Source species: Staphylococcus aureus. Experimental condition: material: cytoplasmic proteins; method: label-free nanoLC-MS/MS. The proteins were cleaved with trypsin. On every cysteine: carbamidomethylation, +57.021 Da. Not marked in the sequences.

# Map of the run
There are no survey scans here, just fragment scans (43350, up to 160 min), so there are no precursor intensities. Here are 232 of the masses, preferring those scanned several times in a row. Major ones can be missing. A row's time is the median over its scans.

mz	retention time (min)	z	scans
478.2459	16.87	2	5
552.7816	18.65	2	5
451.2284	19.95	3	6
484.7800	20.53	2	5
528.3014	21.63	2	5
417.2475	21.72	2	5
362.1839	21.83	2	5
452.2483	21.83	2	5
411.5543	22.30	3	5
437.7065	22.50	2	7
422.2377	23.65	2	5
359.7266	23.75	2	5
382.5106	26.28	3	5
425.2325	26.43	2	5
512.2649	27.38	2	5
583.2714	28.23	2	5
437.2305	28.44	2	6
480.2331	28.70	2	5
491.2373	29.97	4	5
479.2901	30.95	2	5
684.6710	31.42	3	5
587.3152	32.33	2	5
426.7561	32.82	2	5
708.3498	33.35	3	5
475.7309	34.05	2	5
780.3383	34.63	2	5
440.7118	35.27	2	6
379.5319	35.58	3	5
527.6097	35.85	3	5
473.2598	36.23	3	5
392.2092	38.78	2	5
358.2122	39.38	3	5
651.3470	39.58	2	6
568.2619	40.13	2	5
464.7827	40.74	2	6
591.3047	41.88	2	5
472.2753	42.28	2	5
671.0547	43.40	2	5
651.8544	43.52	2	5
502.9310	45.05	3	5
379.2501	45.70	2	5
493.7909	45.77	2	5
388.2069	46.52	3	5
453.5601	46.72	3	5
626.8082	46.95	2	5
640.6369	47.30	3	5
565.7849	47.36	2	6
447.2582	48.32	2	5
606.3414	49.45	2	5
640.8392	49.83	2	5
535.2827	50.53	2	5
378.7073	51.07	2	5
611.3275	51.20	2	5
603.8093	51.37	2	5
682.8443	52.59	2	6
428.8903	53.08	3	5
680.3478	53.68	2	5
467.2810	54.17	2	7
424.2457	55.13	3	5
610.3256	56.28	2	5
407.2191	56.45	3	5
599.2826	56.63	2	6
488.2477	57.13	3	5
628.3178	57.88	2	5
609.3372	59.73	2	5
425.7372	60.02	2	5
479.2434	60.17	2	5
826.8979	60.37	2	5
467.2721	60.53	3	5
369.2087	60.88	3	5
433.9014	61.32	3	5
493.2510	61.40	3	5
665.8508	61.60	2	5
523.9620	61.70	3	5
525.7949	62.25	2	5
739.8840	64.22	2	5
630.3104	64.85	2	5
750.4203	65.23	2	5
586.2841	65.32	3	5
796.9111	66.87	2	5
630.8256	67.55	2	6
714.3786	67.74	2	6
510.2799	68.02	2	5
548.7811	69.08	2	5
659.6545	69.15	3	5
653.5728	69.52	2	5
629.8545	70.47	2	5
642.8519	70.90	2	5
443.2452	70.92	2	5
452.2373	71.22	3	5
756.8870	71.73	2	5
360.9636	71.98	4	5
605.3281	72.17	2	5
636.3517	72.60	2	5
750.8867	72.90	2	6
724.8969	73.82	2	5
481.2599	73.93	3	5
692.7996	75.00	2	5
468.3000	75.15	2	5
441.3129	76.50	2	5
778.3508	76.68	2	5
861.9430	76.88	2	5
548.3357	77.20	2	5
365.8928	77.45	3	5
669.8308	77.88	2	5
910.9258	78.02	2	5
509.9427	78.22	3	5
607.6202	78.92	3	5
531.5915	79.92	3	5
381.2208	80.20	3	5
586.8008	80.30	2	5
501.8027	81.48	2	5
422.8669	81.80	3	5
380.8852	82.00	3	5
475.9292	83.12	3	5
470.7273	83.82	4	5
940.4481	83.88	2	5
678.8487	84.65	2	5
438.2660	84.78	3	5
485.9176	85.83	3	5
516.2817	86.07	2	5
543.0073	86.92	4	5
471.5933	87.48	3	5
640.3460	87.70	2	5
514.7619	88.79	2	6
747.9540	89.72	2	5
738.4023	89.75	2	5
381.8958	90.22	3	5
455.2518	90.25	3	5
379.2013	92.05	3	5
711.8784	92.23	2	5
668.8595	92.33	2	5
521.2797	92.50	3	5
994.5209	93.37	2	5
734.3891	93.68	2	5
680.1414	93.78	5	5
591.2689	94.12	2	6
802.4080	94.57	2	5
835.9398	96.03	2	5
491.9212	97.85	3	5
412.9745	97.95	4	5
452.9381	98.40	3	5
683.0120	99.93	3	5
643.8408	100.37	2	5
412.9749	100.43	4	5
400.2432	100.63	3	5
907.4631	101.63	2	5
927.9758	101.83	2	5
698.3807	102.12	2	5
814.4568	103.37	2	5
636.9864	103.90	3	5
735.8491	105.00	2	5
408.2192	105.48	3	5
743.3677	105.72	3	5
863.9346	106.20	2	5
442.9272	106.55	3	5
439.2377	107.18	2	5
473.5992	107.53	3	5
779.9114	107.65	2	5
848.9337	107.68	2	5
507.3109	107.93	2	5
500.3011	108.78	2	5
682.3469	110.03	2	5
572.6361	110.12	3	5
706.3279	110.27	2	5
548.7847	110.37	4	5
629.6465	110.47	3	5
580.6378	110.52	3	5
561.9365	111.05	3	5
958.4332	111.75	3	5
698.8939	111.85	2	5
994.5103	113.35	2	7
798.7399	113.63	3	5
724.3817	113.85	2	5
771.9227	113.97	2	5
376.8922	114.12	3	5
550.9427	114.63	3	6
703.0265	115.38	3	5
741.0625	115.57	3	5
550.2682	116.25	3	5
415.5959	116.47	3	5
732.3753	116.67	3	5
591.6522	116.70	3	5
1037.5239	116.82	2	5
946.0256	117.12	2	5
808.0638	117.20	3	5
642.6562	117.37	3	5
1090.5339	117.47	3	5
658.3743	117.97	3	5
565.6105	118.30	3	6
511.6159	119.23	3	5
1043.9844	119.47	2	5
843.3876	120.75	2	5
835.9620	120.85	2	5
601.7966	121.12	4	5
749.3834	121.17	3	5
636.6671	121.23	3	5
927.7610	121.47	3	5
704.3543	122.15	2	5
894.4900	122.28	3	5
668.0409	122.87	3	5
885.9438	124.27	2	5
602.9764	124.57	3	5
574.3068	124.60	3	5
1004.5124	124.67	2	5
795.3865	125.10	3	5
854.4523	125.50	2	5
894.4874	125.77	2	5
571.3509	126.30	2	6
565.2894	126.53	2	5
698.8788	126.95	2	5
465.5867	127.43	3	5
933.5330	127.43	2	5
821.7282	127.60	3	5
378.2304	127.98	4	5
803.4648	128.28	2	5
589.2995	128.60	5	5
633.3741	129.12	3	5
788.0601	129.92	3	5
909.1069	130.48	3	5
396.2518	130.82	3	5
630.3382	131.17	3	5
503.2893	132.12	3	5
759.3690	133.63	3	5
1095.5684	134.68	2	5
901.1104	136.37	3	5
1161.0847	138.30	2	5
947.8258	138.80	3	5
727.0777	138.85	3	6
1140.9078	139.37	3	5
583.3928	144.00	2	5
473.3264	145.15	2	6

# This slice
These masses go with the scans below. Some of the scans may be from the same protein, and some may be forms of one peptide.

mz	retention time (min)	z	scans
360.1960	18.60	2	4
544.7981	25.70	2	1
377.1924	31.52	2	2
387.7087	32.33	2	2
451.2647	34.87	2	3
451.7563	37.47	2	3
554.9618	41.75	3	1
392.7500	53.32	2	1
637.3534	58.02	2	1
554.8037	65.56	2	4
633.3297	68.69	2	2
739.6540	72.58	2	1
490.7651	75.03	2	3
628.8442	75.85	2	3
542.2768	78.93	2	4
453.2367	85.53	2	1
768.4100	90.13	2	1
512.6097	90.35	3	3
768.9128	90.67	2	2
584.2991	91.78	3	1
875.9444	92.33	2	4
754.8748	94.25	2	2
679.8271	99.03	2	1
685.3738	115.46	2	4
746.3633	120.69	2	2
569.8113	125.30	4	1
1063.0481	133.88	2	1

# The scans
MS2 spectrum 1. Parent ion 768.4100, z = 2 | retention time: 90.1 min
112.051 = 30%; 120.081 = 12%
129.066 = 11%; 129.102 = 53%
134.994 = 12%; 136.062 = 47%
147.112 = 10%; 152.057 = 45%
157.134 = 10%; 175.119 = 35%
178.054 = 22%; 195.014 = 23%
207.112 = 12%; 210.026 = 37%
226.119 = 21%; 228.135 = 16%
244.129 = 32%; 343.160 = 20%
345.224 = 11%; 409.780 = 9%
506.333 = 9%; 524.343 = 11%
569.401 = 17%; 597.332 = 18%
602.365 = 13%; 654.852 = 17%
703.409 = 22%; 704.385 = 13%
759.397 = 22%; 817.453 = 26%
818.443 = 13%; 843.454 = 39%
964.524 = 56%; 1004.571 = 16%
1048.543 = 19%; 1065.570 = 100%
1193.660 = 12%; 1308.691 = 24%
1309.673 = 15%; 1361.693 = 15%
ID: GAVDKTFNTSQLVR, 0.99
Source protein: Type I restriction enzyme SauMu50ORF195P endonuclease subunit (hsdR, Q99X26)
What each peak is: 120.081 imm. F, 129.066 b2, 175.119 y1, 228.135 b3, 244.129 int(DK), 343.160 b4, 597.332 y10++, 602.365 y5, 654.852 y11++, 703.409 y6, 704.385 y12++, 759.397 precursor-H2O++, 817.453 y7, 964.524 y8, 1048.543 y9-NH3, 1065.570 y9, 1193.660 y10, 1308.691 y11, 1361.693 b13

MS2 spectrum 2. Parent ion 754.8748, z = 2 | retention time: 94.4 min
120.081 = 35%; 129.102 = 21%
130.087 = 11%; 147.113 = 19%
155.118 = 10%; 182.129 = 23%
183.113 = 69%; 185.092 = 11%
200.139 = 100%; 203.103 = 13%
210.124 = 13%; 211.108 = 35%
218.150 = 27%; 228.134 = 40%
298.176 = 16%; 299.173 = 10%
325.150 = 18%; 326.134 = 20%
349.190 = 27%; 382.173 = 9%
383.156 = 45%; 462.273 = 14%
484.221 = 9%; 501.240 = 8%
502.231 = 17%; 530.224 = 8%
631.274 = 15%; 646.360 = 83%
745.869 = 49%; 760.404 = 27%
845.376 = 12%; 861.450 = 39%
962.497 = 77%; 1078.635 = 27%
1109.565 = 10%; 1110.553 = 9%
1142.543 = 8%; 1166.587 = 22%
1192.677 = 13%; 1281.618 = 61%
ID: QVDGFTTNPSLMAK, 0.99
Source protein: Transaldolase (GAY51_06155, A0A6A9GXM1)
What each peak is: 120.081 imm. F, 129.102 y1-H2O, 130.087 y1-NH3, 147.113 y1, 185.092 int(PS), 200.139 a2, 203.103 int(TT), 210.124 b2-H2O, 211.108 b2-NH3, 218.150 y2, 228.134 b2, 298.176 int(PSL), 325.150 b3-H2O, 326.134 b3-NH3, 349.190 y3, 382.173 b4-H2O, 383.156 b4-NH3, 462.273 y4, 530.224 b5-NH3, 631.274 b6-NH3, 646.360 y6, 745.869 precursor-H2O++, 760.404 y7, 845.376 b8-H2O, 861.450 y8, 962.497 y9, 1109.565 y10, 1142.543 b11-H2O, 1166.587 y11, 1281.618 y12

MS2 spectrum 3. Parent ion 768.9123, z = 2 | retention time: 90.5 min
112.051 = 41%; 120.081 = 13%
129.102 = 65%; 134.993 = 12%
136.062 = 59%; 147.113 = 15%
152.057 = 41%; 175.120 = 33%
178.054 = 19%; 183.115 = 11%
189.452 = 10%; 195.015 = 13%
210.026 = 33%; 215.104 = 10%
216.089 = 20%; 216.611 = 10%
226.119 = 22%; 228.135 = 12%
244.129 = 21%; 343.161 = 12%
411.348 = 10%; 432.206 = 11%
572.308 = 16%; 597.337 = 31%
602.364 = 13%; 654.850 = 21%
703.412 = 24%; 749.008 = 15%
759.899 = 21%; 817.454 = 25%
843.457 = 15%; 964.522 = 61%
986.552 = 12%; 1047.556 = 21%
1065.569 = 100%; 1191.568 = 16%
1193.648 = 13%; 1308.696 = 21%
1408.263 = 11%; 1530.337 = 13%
ID: GAVDKTFNTSQLVR with an M+1 precursor, 0.99
Source protein: Type I restriction enzyme SauMu50ORF195P endonuclease subunit (hsdR, Q99X26)
What each peak is: 120.081 imm. F, 175.120 y1, 215.104 int(VD), 228.135 b3, 244.129 int(DK), 343.161 b4, 572.308 b6, 597.337 y10++, 602.364 y5, 654.850 y11++, 703.412 y6, 759.899 precursor-NH3++, 817.454 y7, 964.522 y8, 1047.556 y9-H2O, 1065.569 y9, 1308.696 y11

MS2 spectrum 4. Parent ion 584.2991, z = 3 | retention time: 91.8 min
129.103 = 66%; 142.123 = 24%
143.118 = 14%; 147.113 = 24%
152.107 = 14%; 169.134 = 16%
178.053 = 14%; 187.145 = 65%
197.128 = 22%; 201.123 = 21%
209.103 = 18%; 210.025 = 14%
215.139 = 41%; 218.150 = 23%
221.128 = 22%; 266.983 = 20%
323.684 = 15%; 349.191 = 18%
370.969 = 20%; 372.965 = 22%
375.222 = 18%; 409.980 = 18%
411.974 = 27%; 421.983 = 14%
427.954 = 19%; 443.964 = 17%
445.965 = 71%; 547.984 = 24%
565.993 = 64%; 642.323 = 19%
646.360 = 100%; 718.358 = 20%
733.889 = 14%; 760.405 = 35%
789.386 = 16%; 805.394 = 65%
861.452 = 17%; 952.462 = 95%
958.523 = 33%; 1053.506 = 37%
Against scan 2, the neutral mass is about 242.14 Da heavier. Recurring here: that scan's y1, y2, y3, y6, y7 and y8.
ID: NKQVDGFTTNPSLMAK, 0.99
Source protein: Transaldolase (GAY51_06155, A0A6A9GXM1)
What each peak is: 129.103 y1-H2O, 147.113 y1, 201.123 y2-NH3, 218.150 y2, 323.684 y6++, 349.191 y3, 642.323 b6, 646.360 y6, 760.405 y7, 789.386 b7, 861.452 y8

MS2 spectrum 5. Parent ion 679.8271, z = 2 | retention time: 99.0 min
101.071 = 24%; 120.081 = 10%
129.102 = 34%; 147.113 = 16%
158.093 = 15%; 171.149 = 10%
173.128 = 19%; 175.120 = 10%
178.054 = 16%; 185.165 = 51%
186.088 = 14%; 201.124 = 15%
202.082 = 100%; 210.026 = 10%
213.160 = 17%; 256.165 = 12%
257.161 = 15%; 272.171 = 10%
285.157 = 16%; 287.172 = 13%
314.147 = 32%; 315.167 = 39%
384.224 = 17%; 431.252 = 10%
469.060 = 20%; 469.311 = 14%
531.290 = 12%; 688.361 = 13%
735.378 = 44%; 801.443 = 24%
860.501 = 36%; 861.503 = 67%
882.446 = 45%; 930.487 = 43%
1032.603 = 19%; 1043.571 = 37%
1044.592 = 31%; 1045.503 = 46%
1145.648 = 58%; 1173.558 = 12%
ID: NAQYFGFTGTPR, 0.99
Source protein: Type I restriction enzyme SauMu50ORF195P endonuclease subunit (hsdR, Q99X26)
What each peak is: 101.071 imm. Q, 120.081 imm. F, 158.093 a2, 175.120 y1, 186.088 b2, 272.171 y2, 314.147 b3, 531.290 y5, 735.378 y7, 882.446 y8, 1045.503 y9, 1173.558 y10
Another precursor seems to contribute: SNILELNEQGIK, charge 2, m/z 679.37; its peaks: 147.113 y1, 202.082 b2, 315.167 b3, 688.361 y6, 801.443 y7, 930.487 y8, 1043.571 y9

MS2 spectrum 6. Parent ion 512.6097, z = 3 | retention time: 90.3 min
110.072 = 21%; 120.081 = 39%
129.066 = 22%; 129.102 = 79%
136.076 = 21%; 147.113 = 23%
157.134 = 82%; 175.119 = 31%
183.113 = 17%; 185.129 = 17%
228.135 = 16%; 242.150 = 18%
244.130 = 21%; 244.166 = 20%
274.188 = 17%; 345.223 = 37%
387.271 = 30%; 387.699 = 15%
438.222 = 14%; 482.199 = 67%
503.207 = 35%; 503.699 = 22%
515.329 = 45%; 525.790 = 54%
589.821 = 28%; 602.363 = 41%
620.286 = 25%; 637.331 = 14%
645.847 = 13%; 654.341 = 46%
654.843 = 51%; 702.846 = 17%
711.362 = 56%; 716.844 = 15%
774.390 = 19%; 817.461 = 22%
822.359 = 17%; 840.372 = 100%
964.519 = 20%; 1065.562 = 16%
Same neutral mass as scan 1, in a different charge state and at about the same time. Shared peaks include that scan's b2, b3, y1, y5, y7, y8, y9 and y11++.
ID: GAVDKTFNTSQLVR, 0.99
Source protein: Type I restriction enzyme SauMu50ORF195P endonuclease subunit (hsdR, Q99X26)
What each peak is: 120.081 imm. F, 129.066 b2, 175.119 y1, 228.135 b3, 274.188 y2, 387.271 y3, 515.329 y4, 602.363 y5, 645.847 y11-H2O++, 654.843 y11++, 817.461 y7, 964.519 y8, 1065.562 y9

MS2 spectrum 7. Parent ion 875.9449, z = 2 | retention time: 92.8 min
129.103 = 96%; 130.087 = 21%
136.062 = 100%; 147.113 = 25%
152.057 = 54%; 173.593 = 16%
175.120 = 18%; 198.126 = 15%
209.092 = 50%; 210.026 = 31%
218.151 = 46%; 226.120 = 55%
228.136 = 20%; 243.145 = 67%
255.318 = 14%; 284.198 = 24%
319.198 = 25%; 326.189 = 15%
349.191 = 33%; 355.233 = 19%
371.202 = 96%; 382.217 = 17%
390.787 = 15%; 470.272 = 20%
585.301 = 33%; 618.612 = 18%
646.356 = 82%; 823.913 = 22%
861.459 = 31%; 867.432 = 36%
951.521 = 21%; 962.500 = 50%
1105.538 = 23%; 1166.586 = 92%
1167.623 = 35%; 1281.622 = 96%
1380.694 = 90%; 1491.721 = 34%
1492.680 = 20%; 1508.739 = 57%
The same neutral mass as scan 4, in a different charge state. Shared peaks include scan 4's y1, y2, y3, y6 and y8.
ID: NKQVDGFTTNPSLMAK, 0.99
Source protein: Transaldolase (GAY51_06155, A0A6A9GXM1)
What each peak is: 129.103 y1-H2O, 130.087 y1-NH3, 147.113 y1, 218.151 y2, 226.120 b2-NH3, 228.136 int(QV), 243.145 b2, 349.191 y3, 371.202 b3, 470.272 b4, 585.301 b5, 646.356 y6, 861.459 y8, 867.432 precursor-NH3++, 962.500 y9, 1105.538 b10, 1166.586 y11, 1281.622 y12, 1380.694 y13, 1491.721 y14-NH3, 1508.739 y14

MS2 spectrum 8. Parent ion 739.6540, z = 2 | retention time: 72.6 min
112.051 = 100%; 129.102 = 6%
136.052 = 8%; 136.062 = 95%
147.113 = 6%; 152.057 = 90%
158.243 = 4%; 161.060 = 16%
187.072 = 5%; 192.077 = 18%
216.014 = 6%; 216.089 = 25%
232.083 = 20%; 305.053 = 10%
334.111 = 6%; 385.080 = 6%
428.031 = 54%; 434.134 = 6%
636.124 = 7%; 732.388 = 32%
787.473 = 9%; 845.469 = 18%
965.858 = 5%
ID: no peptide assigned

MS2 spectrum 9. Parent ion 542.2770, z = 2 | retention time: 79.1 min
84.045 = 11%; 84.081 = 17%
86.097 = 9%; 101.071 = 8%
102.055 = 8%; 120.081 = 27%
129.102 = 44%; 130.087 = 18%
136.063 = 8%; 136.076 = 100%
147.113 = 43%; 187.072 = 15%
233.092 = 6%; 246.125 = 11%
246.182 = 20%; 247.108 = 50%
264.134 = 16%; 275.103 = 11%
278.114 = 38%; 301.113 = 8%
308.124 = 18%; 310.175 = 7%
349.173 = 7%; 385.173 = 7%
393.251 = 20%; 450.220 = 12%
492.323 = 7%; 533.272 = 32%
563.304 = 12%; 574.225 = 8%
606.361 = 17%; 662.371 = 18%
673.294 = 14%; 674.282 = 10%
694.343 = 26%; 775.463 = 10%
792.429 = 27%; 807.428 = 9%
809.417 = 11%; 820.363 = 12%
ID: QYGENVFVK, 0.99
Source protein: Transaldolase (GAY51_06155, A0A6A9GXM1)
What each peak is: 84.045 imm. E-H2O, 84.081 imm. K-NH3, 101.071 a1, 102.055 imm. E, 120.081 imm. F, 129.102 y1-H2O, 130.087 y1-NH3, 136.076 imm. Y, 147.113 y1, 187.072 int(GE), 246.182 y2, 264.134 a2, 275.103 b2-NH3, 301.113 int(GEN), 393.251 y3, 492.323 y4, 533.272 precursor-H2O++, 574.225 b5-H2O, 606.361 y5, 673.294 b6-H2O, 674.282 b6-NH3, 792.429 y7, 820.363 b7-H2O

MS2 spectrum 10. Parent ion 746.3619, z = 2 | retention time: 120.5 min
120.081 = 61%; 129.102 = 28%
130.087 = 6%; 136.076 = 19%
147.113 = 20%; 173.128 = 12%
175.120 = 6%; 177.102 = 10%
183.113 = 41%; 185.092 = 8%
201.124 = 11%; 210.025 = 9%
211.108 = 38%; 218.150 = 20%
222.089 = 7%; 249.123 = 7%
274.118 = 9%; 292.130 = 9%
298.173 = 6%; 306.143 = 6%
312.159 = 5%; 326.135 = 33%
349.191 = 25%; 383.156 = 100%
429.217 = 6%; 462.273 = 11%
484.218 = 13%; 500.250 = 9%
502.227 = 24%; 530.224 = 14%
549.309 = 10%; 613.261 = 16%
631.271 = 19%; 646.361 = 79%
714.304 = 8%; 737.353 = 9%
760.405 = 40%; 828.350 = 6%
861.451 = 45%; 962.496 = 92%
Compared with scan 2, the neutral mass is about 17.03 Da lighter. Shared peaks include scan 2's y1, y2, y3, y4, y6, y7, y8 and y9. Moved by the same mass: that scan's b2 to 211.108.
ID: (pyro)-QVDGFTTNPSLMAK, 0.99
Source protein: Transaldolase (GAY51_06155, A0A6A9GXM1)
What each peak is: 120.081 imm. F, 129.102 y1-H2O, 130.087 y1-NH3, 147.113 y1, 183.113 a2, 185.092 int(PS), 201.124 y2-NH3, 211.108 b2, 218.150 y2, 249.123 int(FT), 306.143 int(GFT), 326.135 b3, 349.191 y3, 383.156 b4, 429.217 int(PSLM), 462.273 y4, 500.250 int(PSLMA), 502.227 a5, 530.224 b5, 549.309 y5, 613.261 b6-H2O, 631.271 b6, 646.361 y6, 714.304 b7-H2O, 737.353 precursor-H2O++, 760.405 y7, 828.350 b8-H2O, 861.451 y8, 962.496 y9

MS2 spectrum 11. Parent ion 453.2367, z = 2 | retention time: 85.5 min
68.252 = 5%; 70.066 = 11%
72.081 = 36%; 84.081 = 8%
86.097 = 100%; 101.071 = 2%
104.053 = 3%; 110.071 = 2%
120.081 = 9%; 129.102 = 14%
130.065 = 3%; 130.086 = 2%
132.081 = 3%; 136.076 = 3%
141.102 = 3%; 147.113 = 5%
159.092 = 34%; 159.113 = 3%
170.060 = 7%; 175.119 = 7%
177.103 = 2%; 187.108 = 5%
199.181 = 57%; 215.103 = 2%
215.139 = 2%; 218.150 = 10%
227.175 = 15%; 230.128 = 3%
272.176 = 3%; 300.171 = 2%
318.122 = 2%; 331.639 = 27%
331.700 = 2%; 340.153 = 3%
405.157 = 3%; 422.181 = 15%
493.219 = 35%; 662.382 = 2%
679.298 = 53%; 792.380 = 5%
ID: LLWASCR, 0.99
Source protein: Transaldolase (GAY51_06155, A0A6A9GXM1)
What each peak is: 86.097 imm. L/I, 159.092 imm. W, 175.119 y1, 199.181 a2, 227.175 b2, 272.176 int(LW-CO), 300.171 int(LW), 318.122 y2-NH3, 331.639 y5-NH3++, 340.153 y5++, 405.157 y3-NH3, 422.181 y3, 493.219 y4, 679.298 y5, 792.380 y6

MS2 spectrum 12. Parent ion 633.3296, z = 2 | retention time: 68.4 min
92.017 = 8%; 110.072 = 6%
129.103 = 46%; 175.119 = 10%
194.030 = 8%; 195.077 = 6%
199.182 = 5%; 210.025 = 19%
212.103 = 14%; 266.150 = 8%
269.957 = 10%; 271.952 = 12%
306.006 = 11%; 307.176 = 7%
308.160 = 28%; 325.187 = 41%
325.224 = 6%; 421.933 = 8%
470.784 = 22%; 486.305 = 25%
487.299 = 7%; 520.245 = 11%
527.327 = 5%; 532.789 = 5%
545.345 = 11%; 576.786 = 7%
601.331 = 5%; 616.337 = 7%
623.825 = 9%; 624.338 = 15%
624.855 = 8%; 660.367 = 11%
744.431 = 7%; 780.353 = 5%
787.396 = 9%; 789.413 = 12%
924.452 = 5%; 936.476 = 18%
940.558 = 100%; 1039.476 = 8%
ID: ILDHADDPTLR, 0.99
Source protein: Type I restriction enzyme SauMu50ORF195P endonuclease subunit (hsdR, Q99X26)
What each peak is: 110.072 imm. H, 175.119 y1, 199.182 a2, 486.305 y4, 520.245 y9++, 576.786 y10++, 601.331 y5, 780.353 b7, 787.396 y7, 924.452 y8, 1039.476 y9

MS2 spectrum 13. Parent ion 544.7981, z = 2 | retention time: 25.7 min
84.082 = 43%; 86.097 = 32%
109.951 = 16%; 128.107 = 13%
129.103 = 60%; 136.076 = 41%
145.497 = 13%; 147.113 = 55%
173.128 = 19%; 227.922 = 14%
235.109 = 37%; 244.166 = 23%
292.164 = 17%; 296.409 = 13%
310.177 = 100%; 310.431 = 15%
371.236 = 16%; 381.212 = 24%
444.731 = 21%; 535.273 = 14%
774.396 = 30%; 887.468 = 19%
ID: unidentified

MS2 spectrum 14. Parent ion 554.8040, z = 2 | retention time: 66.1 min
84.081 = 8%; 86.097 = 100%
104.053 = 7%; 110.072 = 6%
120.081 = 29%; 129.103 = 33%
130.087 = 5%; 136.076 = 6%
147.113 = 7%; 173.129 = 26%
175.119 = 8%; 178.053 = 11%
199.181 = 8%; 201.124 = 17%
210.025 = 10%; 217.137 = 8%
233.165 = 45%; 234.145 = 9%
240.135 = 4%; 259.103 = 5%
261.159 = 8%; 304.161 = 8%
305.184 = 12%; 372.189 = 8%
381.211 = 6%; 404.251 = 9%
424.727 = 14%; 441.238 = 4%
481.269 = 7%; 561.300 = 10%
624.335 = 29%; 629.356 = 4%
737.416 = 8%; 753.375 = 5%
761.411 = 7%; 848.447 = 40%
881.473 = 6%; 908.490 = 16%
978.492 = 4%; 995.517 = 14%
ID: LSGNIGYVASK, 0.99
Source protein: UDP-N-acetylmuramoylalanine--D-glutamate ligase (murD, P0A091)
What each peak is: 84.081 imm. K-NH3, 86.097 imm. L/I, 129.103 y1-H2O, 130.087 y1-NH3, 136.076 imm. Y, 147.113 y1, 173.129 a2, 201.124 b2, 234.145 y2, 240.135 b3-H2O, 259.103 int(SGN), 304.161 y6-NH3++, 305.184 y3, 372.189 b4, 404.251 y4, 624.335 y6, 737.416 y7, 908.490 y9, 978.492 y10-NH3, 995.517 y10

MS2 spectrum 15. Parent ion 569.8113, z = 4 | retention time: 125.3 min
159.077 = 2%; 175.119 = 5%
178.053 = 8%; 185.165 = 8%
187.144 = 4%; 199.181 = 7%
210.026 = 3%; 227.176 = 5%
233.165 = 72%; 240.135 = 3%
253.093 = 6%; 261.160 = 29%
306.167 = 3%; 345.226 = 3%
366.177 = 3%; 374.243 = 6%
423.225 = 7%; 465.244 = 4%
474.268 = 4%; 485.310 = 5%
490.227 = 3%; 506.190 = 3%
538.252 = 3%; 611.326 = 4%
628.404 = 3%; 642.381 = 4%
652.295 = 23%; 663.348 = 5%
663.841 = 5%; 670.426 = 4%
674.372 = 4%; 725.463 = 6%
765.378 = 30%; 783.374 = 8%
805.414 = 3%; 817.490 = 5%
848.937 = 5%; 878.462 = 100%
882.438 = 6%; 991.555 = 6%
ID: no confident match
A peptide near this m/z would explain some peaks: FILINDFEK, charge 2, m/z 569.81; its peaks: 261.160 b2, 374.243 b3, 423.225 y3, 538.252 y4, 652.295 y5, 765.378 y6, 878.462 y7

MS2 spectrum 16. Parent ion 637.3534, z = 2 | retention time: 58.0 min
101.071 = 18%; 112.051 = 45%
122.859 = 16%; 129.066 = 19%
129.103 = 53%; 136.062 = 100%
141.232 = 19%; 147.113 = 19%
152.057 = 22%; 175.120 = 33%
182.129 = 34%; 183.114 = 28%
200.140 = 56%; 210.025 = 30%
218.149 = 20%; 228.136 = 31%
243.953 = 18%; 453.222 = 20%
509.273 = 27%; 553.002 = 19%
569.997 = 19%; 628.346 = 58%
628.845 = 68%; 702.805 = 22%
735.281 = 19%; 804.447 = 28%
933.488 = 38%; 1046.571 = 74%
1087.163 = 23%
ID: QVIESEELKAK, 0.99
Source protein: UDP-N-acetylmuramoylalanine--D-glutamate ligase (murD, P0A091)
What each peak is: 101.071 a1, 129.103 y1-H2O, 147.113 y1, 200.140 a2, 218.149 y2, 228.136 b2, 628.346 precursor-H2O++, 628.845 precursor-NH3++, 804.447 y7, 933.488 y8, 1046.571 y9

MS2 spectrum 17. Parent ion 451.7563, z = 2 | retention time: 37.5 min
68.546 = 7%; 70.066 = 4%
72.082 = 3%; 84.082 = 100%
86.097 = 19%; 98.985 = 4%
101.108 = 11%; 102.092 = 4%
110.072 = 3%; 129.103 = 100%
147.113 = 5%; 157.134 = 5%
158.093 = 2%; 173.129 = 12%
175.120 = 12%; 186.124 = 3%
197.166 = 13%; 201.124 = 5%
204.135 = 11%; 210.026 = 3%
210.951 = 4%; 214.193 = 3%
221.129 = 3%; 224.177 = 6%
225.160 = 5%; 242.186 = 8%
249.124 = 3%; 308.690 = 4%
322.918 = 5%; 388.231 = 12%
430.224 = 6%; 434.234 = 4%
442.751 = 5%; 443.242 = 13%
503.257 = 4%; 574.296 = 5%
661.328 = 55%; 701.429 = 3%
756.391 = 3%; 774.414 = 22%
ID: KLSADNVR, 0.99
Source protein: Transaldolase (GAY51_06155, A0A6A9GXM1)
What each peak is: 72.082 imm. V, 84.082 imm. K-NH3, 86.097 imm. L/I, 101.108 a1, 158.093 y1-NH3, 175.120 y1, 214.193 a2, 224.177 b2-H2O, 225.160 b2-NH3, 242.186 b2, 388.231 y3, 442.751 precursor-H2O++, 443.242 precursor-NH3++, 503.257 y4, 574.296 y5, 661.328 y6, 774.414 y7

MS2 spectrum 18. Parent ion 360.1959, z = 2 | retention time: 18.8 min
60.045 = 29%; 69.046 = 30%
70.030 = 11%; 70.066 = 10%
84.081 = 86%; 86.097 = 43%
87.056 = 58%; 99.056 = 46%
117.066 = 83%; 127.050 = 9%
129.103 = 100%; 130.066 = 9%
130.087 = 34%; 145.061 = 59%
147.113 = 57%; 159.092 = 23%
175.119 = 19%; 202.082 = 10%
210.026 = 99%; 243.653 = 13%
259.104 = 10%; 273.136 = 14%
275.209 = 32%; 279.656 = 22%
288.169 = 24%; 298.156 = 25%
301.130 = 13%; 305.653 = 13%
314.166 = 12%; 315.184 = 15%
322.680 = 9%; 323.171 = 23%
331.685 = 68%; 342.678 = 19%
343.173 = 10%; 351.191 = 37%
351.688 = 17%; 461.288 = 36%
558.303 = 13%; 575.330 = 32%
ID: unidentified

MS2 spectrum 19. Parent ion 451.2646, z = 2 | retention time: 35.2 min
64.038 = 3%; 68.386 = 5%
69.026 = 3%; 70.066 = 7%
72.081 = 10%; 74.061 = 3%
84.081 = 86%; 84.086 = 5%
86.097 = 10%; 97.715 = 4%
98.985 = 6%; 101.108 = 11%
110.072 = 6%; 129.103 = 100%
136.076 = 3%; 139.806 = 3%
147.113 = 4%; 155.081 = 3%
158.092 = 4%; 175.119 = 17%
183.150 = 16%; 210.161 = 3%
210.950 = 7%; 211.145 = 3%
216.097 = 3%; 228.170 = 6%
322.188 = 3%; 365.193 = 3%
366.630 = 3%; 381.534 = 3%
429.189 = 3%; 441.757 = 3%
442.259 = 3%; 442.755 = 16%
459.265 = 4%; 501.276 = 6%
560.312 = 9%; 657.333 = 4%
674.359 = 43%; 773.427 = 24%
ID: KVNTNLGR, 0.99
Source protein: Transaldolase (GAY51_06155, A0A6A9GXM1)
What each peak is: 72.081 imm. V, 74.061 imm. T, 84.081 imm. K-NH3, 86.097 imm. L/I, 101.108 a1, 158.092 y1-NH3, 175.119 y1, 210.161 b2-H2O, 211.145 b2-NH3, 228.170 b2, 442.259 precursor-H2O++, 442.755 precursor-NH3++, 459.265 y4, 560.312 y5, 657.333 y6-NH3, 674.359 y6, 773.427 y7

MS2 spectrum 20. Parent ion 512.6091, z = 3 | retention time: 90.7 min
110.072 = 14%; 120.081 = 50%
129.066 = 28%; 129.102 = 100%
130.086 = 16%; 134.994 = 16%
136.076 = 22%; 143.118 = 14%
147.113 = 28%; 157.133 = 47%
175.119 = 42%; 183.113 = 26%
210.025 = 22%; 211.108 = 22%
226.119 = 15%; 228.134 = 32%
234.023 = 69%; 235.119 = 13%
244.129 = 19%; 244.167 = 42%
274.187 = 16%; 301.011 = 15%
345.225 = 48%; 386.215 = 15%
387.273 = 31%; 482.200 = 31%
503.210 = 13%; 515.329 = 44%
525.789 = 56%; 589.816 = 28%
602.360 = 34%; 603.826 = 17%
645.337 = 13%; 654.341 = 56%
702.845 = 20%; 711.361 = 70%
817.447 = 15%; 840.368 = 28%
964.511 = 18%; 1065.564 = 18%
The same neutral mass as scan 1, at another charge. Recurring here: scan 1's b2, b3, y1, y5, y7, y8 and y9.
ID: GAVDKTFNTSQLVR, 0.99
Source protein: Type I restriction enzyme SauMu50ORF195P endonuclease subunit (hsdR, Q99X26)
What each peak is: 120.081 imm. F, 129.066 b2, 175.119 y1, 228.134 b3, 274.187 y2, 387.273 y3, 515.329 y4, 602.360 y5, 817.447 y7, 964.511 y8, 1065.564 y9

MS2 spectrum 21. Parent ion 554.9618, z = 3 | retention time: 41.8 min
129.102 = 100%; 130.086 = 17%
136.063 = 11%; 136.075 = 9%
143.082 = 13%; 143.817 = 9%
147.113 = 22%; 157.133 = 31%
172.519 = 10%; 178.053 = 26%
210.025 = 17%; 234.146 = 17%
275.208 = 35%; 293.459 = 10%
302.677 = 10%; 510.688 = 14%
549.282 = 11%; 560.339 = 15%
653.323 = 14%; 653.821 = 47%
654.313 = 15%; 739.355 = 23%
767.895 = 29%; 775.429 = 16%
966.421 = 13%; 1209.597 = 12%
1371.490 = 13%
ID: none found

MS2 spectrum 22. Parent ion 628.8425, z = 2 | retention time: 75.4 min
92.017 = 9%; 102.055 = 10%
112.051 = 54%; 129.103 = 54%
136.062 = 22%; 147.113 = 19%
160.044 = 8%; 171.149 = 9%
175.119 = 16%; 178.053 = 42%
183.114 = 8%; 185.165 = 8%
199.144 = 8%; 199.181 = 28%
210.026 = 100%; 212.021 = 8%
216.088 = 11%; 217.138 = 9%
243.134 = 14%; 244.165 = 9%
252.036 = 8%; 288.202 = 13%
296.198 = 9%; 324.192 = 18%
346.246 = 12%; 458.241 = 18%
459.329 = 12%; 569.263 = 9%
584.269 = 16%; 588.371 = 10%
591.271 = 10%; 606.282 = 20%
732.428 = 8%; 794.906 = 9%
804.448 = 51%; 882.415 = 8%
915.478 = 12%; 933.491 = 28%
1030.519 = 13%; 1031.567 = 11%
Against scan 16, this peptide measures about 17.02 Da lighter. Shared peaks include that scan's y1, y7 and y8.
ID: (pyro)-QVIESEELKAK, 0.99
Source protein: UDP-N-acetylmuramoylalanine--D-glutamate ligase (murD, P0A091)
What each peak is: 102.055 imm. E, 129.103 y1-H2O, 147.113 y1, 183.114 a2, 296.198 a3, 324.192 b3, 346.246 y3, 458.241 y8-H2O++, 459.329 y4, 588.371 y5, 804.448 y7, 915.478 y8-H2O, 933.491 y8

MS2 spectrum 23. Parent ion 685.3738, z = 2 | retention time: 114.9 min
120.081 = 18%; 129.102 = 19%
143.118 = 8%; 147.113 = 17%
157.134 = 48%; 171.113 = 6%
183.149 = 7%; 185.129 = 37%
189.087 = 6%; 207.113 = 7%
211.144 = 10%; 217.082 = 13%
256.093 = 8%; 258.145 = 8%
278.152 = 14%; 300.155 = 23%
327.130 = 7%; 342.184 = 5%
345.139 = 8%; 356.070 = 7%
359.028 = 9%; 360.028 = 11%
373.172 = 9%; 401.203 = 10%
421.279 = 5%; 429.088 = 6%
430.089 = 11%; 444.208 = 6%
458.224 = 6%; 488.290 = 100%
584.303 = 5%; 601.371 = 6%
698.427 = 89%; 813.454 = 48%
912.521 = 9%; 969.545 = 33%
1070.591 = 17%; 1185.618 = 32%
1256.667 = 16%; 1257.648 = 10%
ID: IADTGVDPLPLMK, 0.99
Source protein: Transaldolase (GAY51_06155, A0A6A9GXM1)
What each peak is: 129.102 y1-H2O, 147.113 y1, 157.134 a2, 183.149 int(PL-CO), 185.129 b2, 189.087 int(DT-CO), 211.144 int(PL), 217.082 int(DT), 258.145 int(TGV), 278.152 y2, 300.155 b3, 342.184 int(PLM), 345.139 int(ADTG), 373.172 int(DTGV), 401.203 b4, 421.279 int(PLPL), 458.224 b5, 488.290 y4, 584.303 y11-H2O++, 601.371 y5, 698.427 y6, 813.454 y7, 912.521 y8, 969.545 y9, 1070.591 y10, 1185.618 y11

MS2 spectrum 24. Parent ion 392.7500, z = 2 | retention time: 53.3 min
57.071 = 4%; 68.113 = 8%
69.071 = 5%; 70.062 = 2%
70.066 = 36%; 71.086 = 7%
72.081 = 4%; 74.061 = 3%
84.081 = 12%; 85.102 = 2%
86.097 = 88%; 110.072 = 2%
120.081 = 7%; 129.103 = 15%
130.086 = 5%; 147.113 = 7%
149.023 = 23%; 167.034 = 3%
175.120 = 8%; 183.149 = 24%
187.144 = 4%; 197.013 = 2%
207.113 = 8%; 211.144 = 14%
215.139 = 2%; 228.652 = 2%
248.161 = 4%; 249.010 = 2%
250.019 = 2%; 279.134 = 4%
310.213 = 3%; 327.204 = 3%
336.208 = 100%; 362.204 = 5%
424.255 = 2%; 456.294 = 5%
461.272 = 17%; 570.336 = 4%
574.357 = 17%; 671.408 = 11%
ID: IPIVNTK, 0.99
Source protein: Transaldolase (GAY51_06155, A0A6A9GXM1)
What each peak is: 70.066 imm. P, 72.081 imm. V, 74.061 imm. T, 84.081 imm. K-NH3, 86.097 imm. L/I, 129.103 y1-H2O, 130.086 y1-NH3, 147.113 y1, 183.149 a2, 211.144 b2, 248.161 y2, 310.213 int(PIV), 327.204 y6-H2O++, 336.208 y6++, 362.204 y3, 424.255 int(PIVN), 461.272 y4, 574.357 y5, 671.408 y6

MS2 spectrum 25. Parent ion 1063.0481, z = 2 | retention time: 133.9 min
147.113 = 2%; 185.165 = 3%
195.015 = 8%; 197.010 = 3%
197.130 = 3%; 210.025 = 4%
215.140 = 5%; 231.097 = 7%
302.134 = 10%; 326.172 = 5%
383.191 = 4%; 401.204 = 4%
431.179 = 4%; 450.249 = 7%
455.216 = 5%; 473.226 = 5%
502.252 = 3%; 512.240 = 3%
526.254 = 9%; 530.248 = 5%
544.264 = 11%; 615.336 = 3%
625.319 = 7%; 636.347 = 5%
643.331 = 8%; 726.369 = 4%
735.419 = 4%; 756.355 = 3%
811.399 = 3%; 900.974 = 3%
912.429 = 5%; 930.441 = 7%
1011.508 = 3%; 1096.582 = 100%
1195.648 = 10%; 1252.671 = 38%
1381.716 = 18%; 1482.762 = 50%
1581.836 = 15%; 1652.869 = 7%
ID: EITEAVTEGVPTYVSVFAGR, 0.99
Source protein: Transaldolase (GAY51_06155, A0A6A9GXM1)
What each peak is: 197.130 int(VP), 215.140 a2, 231.097 int(TE), 302.134 int(TEA), 326.172 b3-H2O, 383.191 int(EGVP), 401.204 int(TEAV), 450.249 y4, 455.216 b4-H2O, 473.226 b4, 526.254 b5-H2O, 544.264 b5, 615.336 a6, 625.319 b6-H2O, 636.347 y6, 643.331 b6, 726.369 b7-H2O, 735.419 y7, 912.429 b9-H2O, 930.441 b9, 1011.508 b10-H2O, 1096.582 y10, 1195.648 y11, 1252.671 y12, 1381.716 y13, 1482.762 y14, 1581.836 y15, 1652.869 y16

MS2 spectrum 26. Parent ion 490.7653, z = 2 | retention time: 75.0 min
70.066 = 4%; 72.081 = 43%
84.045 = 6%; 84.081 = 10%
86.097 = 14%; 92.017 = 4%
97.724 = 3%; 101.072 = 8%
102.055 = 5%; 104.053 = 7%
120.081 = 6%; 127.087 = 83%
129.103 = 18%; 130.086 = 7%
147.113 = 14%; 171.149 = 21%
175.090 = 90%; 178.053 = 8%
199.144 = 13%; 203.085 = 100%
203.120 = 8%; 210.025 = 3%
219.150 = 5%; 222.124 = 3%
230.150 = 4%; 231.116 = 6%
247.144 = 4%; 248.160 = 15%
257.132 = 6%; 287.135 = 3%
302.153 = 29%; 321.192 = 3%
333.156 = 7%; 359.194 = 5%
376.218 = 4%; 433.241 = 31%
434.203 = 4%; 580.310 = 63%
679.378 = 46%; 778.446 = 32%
ID: AMVVFGQTK, 0.99
Source protein: UDP-N-acetylmuramoylalanine--D-glutamate ligase (murD, P0A091)
What each peak is: 72.081 imm. V, 84.045 imm. Q-NH3, 84.081 imm. K-NH3, 101.072 imm. Q, 104.053 imm. M, 120.081 imm. F, 129.103 y1-H2O, 130.086 y1-NH3, 147.113 y1, 171.149 int(VV-CO), 175.090 a2, 199.144 int(VV), 203.085 b2, 203.120 int(MV-CO), 219.150 int(VF-CO), 230.150 y2-H2O, 231.116 int(MV), 247.144 int(VF), 248.160 y2, 287.135 int(GQT), 302.153 b3, 333.156 int(FGQ), 359.194 y3-NH3, 376.218 y3, 433.241 y4, 434.203 int(FGQT), 580.310 y5, 679.378 y6, 778.446 y7

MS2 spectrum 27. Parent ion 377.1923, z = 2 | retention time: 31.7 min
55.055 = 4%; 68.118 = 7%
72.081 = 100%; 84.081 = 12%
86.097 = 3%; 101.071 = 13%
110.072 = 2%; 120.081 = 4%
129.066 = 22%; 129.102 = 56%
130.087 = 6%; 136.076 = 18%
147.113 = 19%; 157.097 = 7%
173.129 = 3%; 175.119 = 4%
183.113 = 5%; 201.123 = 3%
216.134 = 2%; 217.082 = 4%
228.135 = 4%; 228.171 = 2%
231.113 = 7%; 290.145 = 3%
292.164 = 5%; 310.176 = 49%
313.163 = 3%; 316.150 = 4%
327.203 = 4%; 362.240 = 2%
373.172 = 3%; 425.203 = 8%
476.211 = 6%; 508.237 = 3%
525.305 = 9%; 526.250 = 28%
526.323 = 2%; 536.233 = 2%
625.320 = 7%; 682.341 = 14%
ID: AGVTDYK, 0.99
Source protein: Transaldolase (GAY51_06155, A0A6A9GXM1)
What each peak is: 72.081 imm. V, 84.081 imm. K-NH3, 101.071 a2, 129.066 b2, 129.102 y1-H2O, 130.087 y1-NH3, 136.076 imm. Y, 147.113 y1, 157.097 int(GV), 173.129 int(VT-CO), 183.113 int(VT-H2O), 201.123 int(VT), 217.082 int(TD), 228.135 b3, 292.164 y2-H2O, 310.176 y2, 313.163 y5++, 316.150 int(VTD), 373.172 int(GVTD), 425.203 y3, 508.237 y4-H2O, 526.250 y4, 625.320 y5, 682.341 y6

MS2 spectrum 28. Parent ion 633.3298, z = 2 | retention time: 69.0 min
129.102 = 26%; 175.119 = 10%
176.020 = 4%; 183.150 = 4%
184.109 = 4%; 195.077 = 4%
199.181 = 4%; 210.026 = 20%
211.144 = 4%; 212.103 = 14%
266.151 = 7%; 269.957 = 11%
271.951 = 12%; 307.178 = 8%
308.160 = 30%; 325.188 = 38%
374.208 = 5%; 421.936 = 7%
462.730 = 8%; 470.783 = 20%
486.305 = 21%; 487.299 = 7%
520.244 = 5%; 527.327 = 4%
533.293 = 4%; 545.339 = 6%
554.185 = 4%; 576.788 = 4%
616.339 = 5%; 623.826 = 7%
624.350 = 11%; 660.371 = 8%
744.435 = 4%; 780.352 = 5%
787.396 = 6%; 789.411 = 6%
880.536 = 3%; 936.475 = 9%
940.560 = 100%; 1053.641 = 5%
The same precursor as scan 12. Recurring here: scan 12's b7, y1, y4, y7, y9++ and y10++.
ID: ILDHADDPTLR, 0.90
Source protein: Type I restriction enzyme SauMu50ORF195P endonuclease subunit (hsdR, Q99X26)
What each peak is: 175.119 y1, 199.181 a2, 462.730 y8++, 486.305 y4, 520.244 y9++, 576.788 y10++, 780.352 b7, 787.396 y7
Another precursor seems to contribute: NPIPVKEAIQR, charge 2, m/z 632.87; its peaks: 212.103 b2, 325.188 b3, 487.299 y4, 616.339 y5, 744.435 y6, 940.560 y8, 1053.641 y9

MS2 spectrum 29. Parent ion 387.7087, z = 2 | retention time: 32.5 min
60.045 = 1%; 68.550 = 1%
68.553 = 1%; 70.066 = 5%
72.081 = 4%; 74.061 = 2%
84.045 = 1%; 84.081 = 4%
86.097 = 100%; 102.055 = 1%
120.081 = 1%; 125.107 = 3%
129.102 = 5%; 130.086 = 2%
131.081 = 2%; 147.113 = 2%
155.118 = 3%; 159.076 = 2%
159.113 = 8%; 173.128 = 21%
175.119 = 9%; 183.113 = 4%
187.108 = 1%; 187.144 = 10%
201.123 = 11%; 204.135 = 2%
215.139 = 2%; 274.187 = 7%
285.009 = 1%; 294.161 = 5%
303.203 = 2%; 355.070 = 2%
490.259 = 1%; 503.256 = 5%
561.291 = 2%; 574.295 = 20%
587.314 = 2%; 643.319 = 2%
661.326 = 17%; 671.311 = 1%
Against scan 17, this peptide measures about 128.10 Da lighter. Recurring here: scan 17's y1, y4, y5 and y6.
ID: LSADNVR, 0.99
Source protein: Transaldolase (GAY51_06155, A0A6A9GXM1)
What each peak is: 60.045 imm. S, 72.081 imm. V, 86.097 imm. L/I, 131.081 int(SA-CO), 159.076 int(SA), 173.128 a2, 175.119 y1, 183.113 b2-H2O, 201.123 b2, 274.187 y2, 503.256 y4, 574.295 y5, 643.319 y6-H2O, 661.326 y6

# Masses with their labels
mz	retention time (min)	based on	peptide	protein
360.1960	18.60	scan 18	unlabelled	-
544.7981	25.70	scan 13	unlabelled	-
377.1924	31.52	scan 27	AGVTDYK	Transaldolase (A0A6A9GXM1)
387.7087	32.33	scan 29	LSADNVR	Transaldolase (A0A6A9GXM1)
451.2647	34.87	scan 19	KVNTNLGR	Transaldolase (A0A6A9GXM1)
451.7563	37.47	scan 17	KLSADNVR	Transaldolase (A0A6A9GXM1)
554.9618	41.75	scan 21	unlabelled	-
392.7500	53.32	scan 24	IPIVNTK	Transaldolase (A0A6A9GXM1)
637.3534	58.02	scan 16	QVIESEELKAK	murD
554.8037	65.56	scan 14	LSGNIGYVASK	murD
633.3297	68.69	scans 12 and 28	ILDHADDPTLR	hsdR
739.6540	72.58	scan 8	unlabelled	-
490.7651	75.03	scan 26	AMVVFGQTK	murD
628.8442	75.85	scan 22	(pyro)-QVIESEELKAK	murD
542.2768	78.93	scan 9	QYGENVFVK	Transaldolase (A0A6A9GXM1)
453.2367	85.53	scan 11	LLWASCR	Transaldolase (A0A6A9GXM1)
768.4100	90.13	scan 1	GAVDKTFNTSQLVR	hsdR
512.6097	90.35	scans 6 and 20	GAVDKTFNTSQLVR	hsdR
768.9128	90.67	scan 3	GAVDKTFNTSQLVR with an M+1 precursor	hsdR
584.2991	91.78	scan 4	NKQVDGFTTNPSLMAK	Transaldolase (A0A6A9GXM1)
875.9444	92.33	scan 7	NKQVDGFTTNPSLMAK	Transaldolase (A0A6A9GXM1)
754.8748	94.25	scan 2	QVDGFTTNPSLMAK	Transaldolase (A0A6A9GXM1)
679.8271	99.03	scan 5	NAQYFGFTGTPR	hsdR
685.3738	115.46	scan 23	IADTGVDPLPLMK	Transaldolase (A0A6A9GXM1)
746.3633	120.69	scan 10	(pyro)-QVDGFTTNPSLMAK	Transaldolase (A0A6A9GXM1)
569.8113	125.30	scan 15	unlabelled	-
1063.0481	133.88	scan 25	EITEAVTEGVPTYVSVFAGR	Transaldolase (A0A6A9GXM1)

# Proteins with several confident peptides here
- Scans 1, 3, 5, 6, 12, 20 and 28: 3 peptides of Type I restriction enzyme SauMu50ORF195P endonuclease subunit (hsdR, Q99X26). These scans cover residues 316-329, 390-401 and 816-826 of its 929 residues.
- Scans 2, 4, 7, 9, 10, 11, 17, 19, 23, 24, 25, 27 and 29: 11 peptides of Transaldolase (GAY51_06155, A0A6A9GXM1). These scans cover residues 24-46, 82-97, 107-114, 128-160, 174-180 and 205-212 of its 237 residues.
- Scans 14, 16, 22 and 26: 3 peptides of UDP-N-acetylmuramoylalanine--D-glutamate ligase (murD, P0A091). These scans cover residues 142-152, 227-237 and 371-379 of its 449 residues.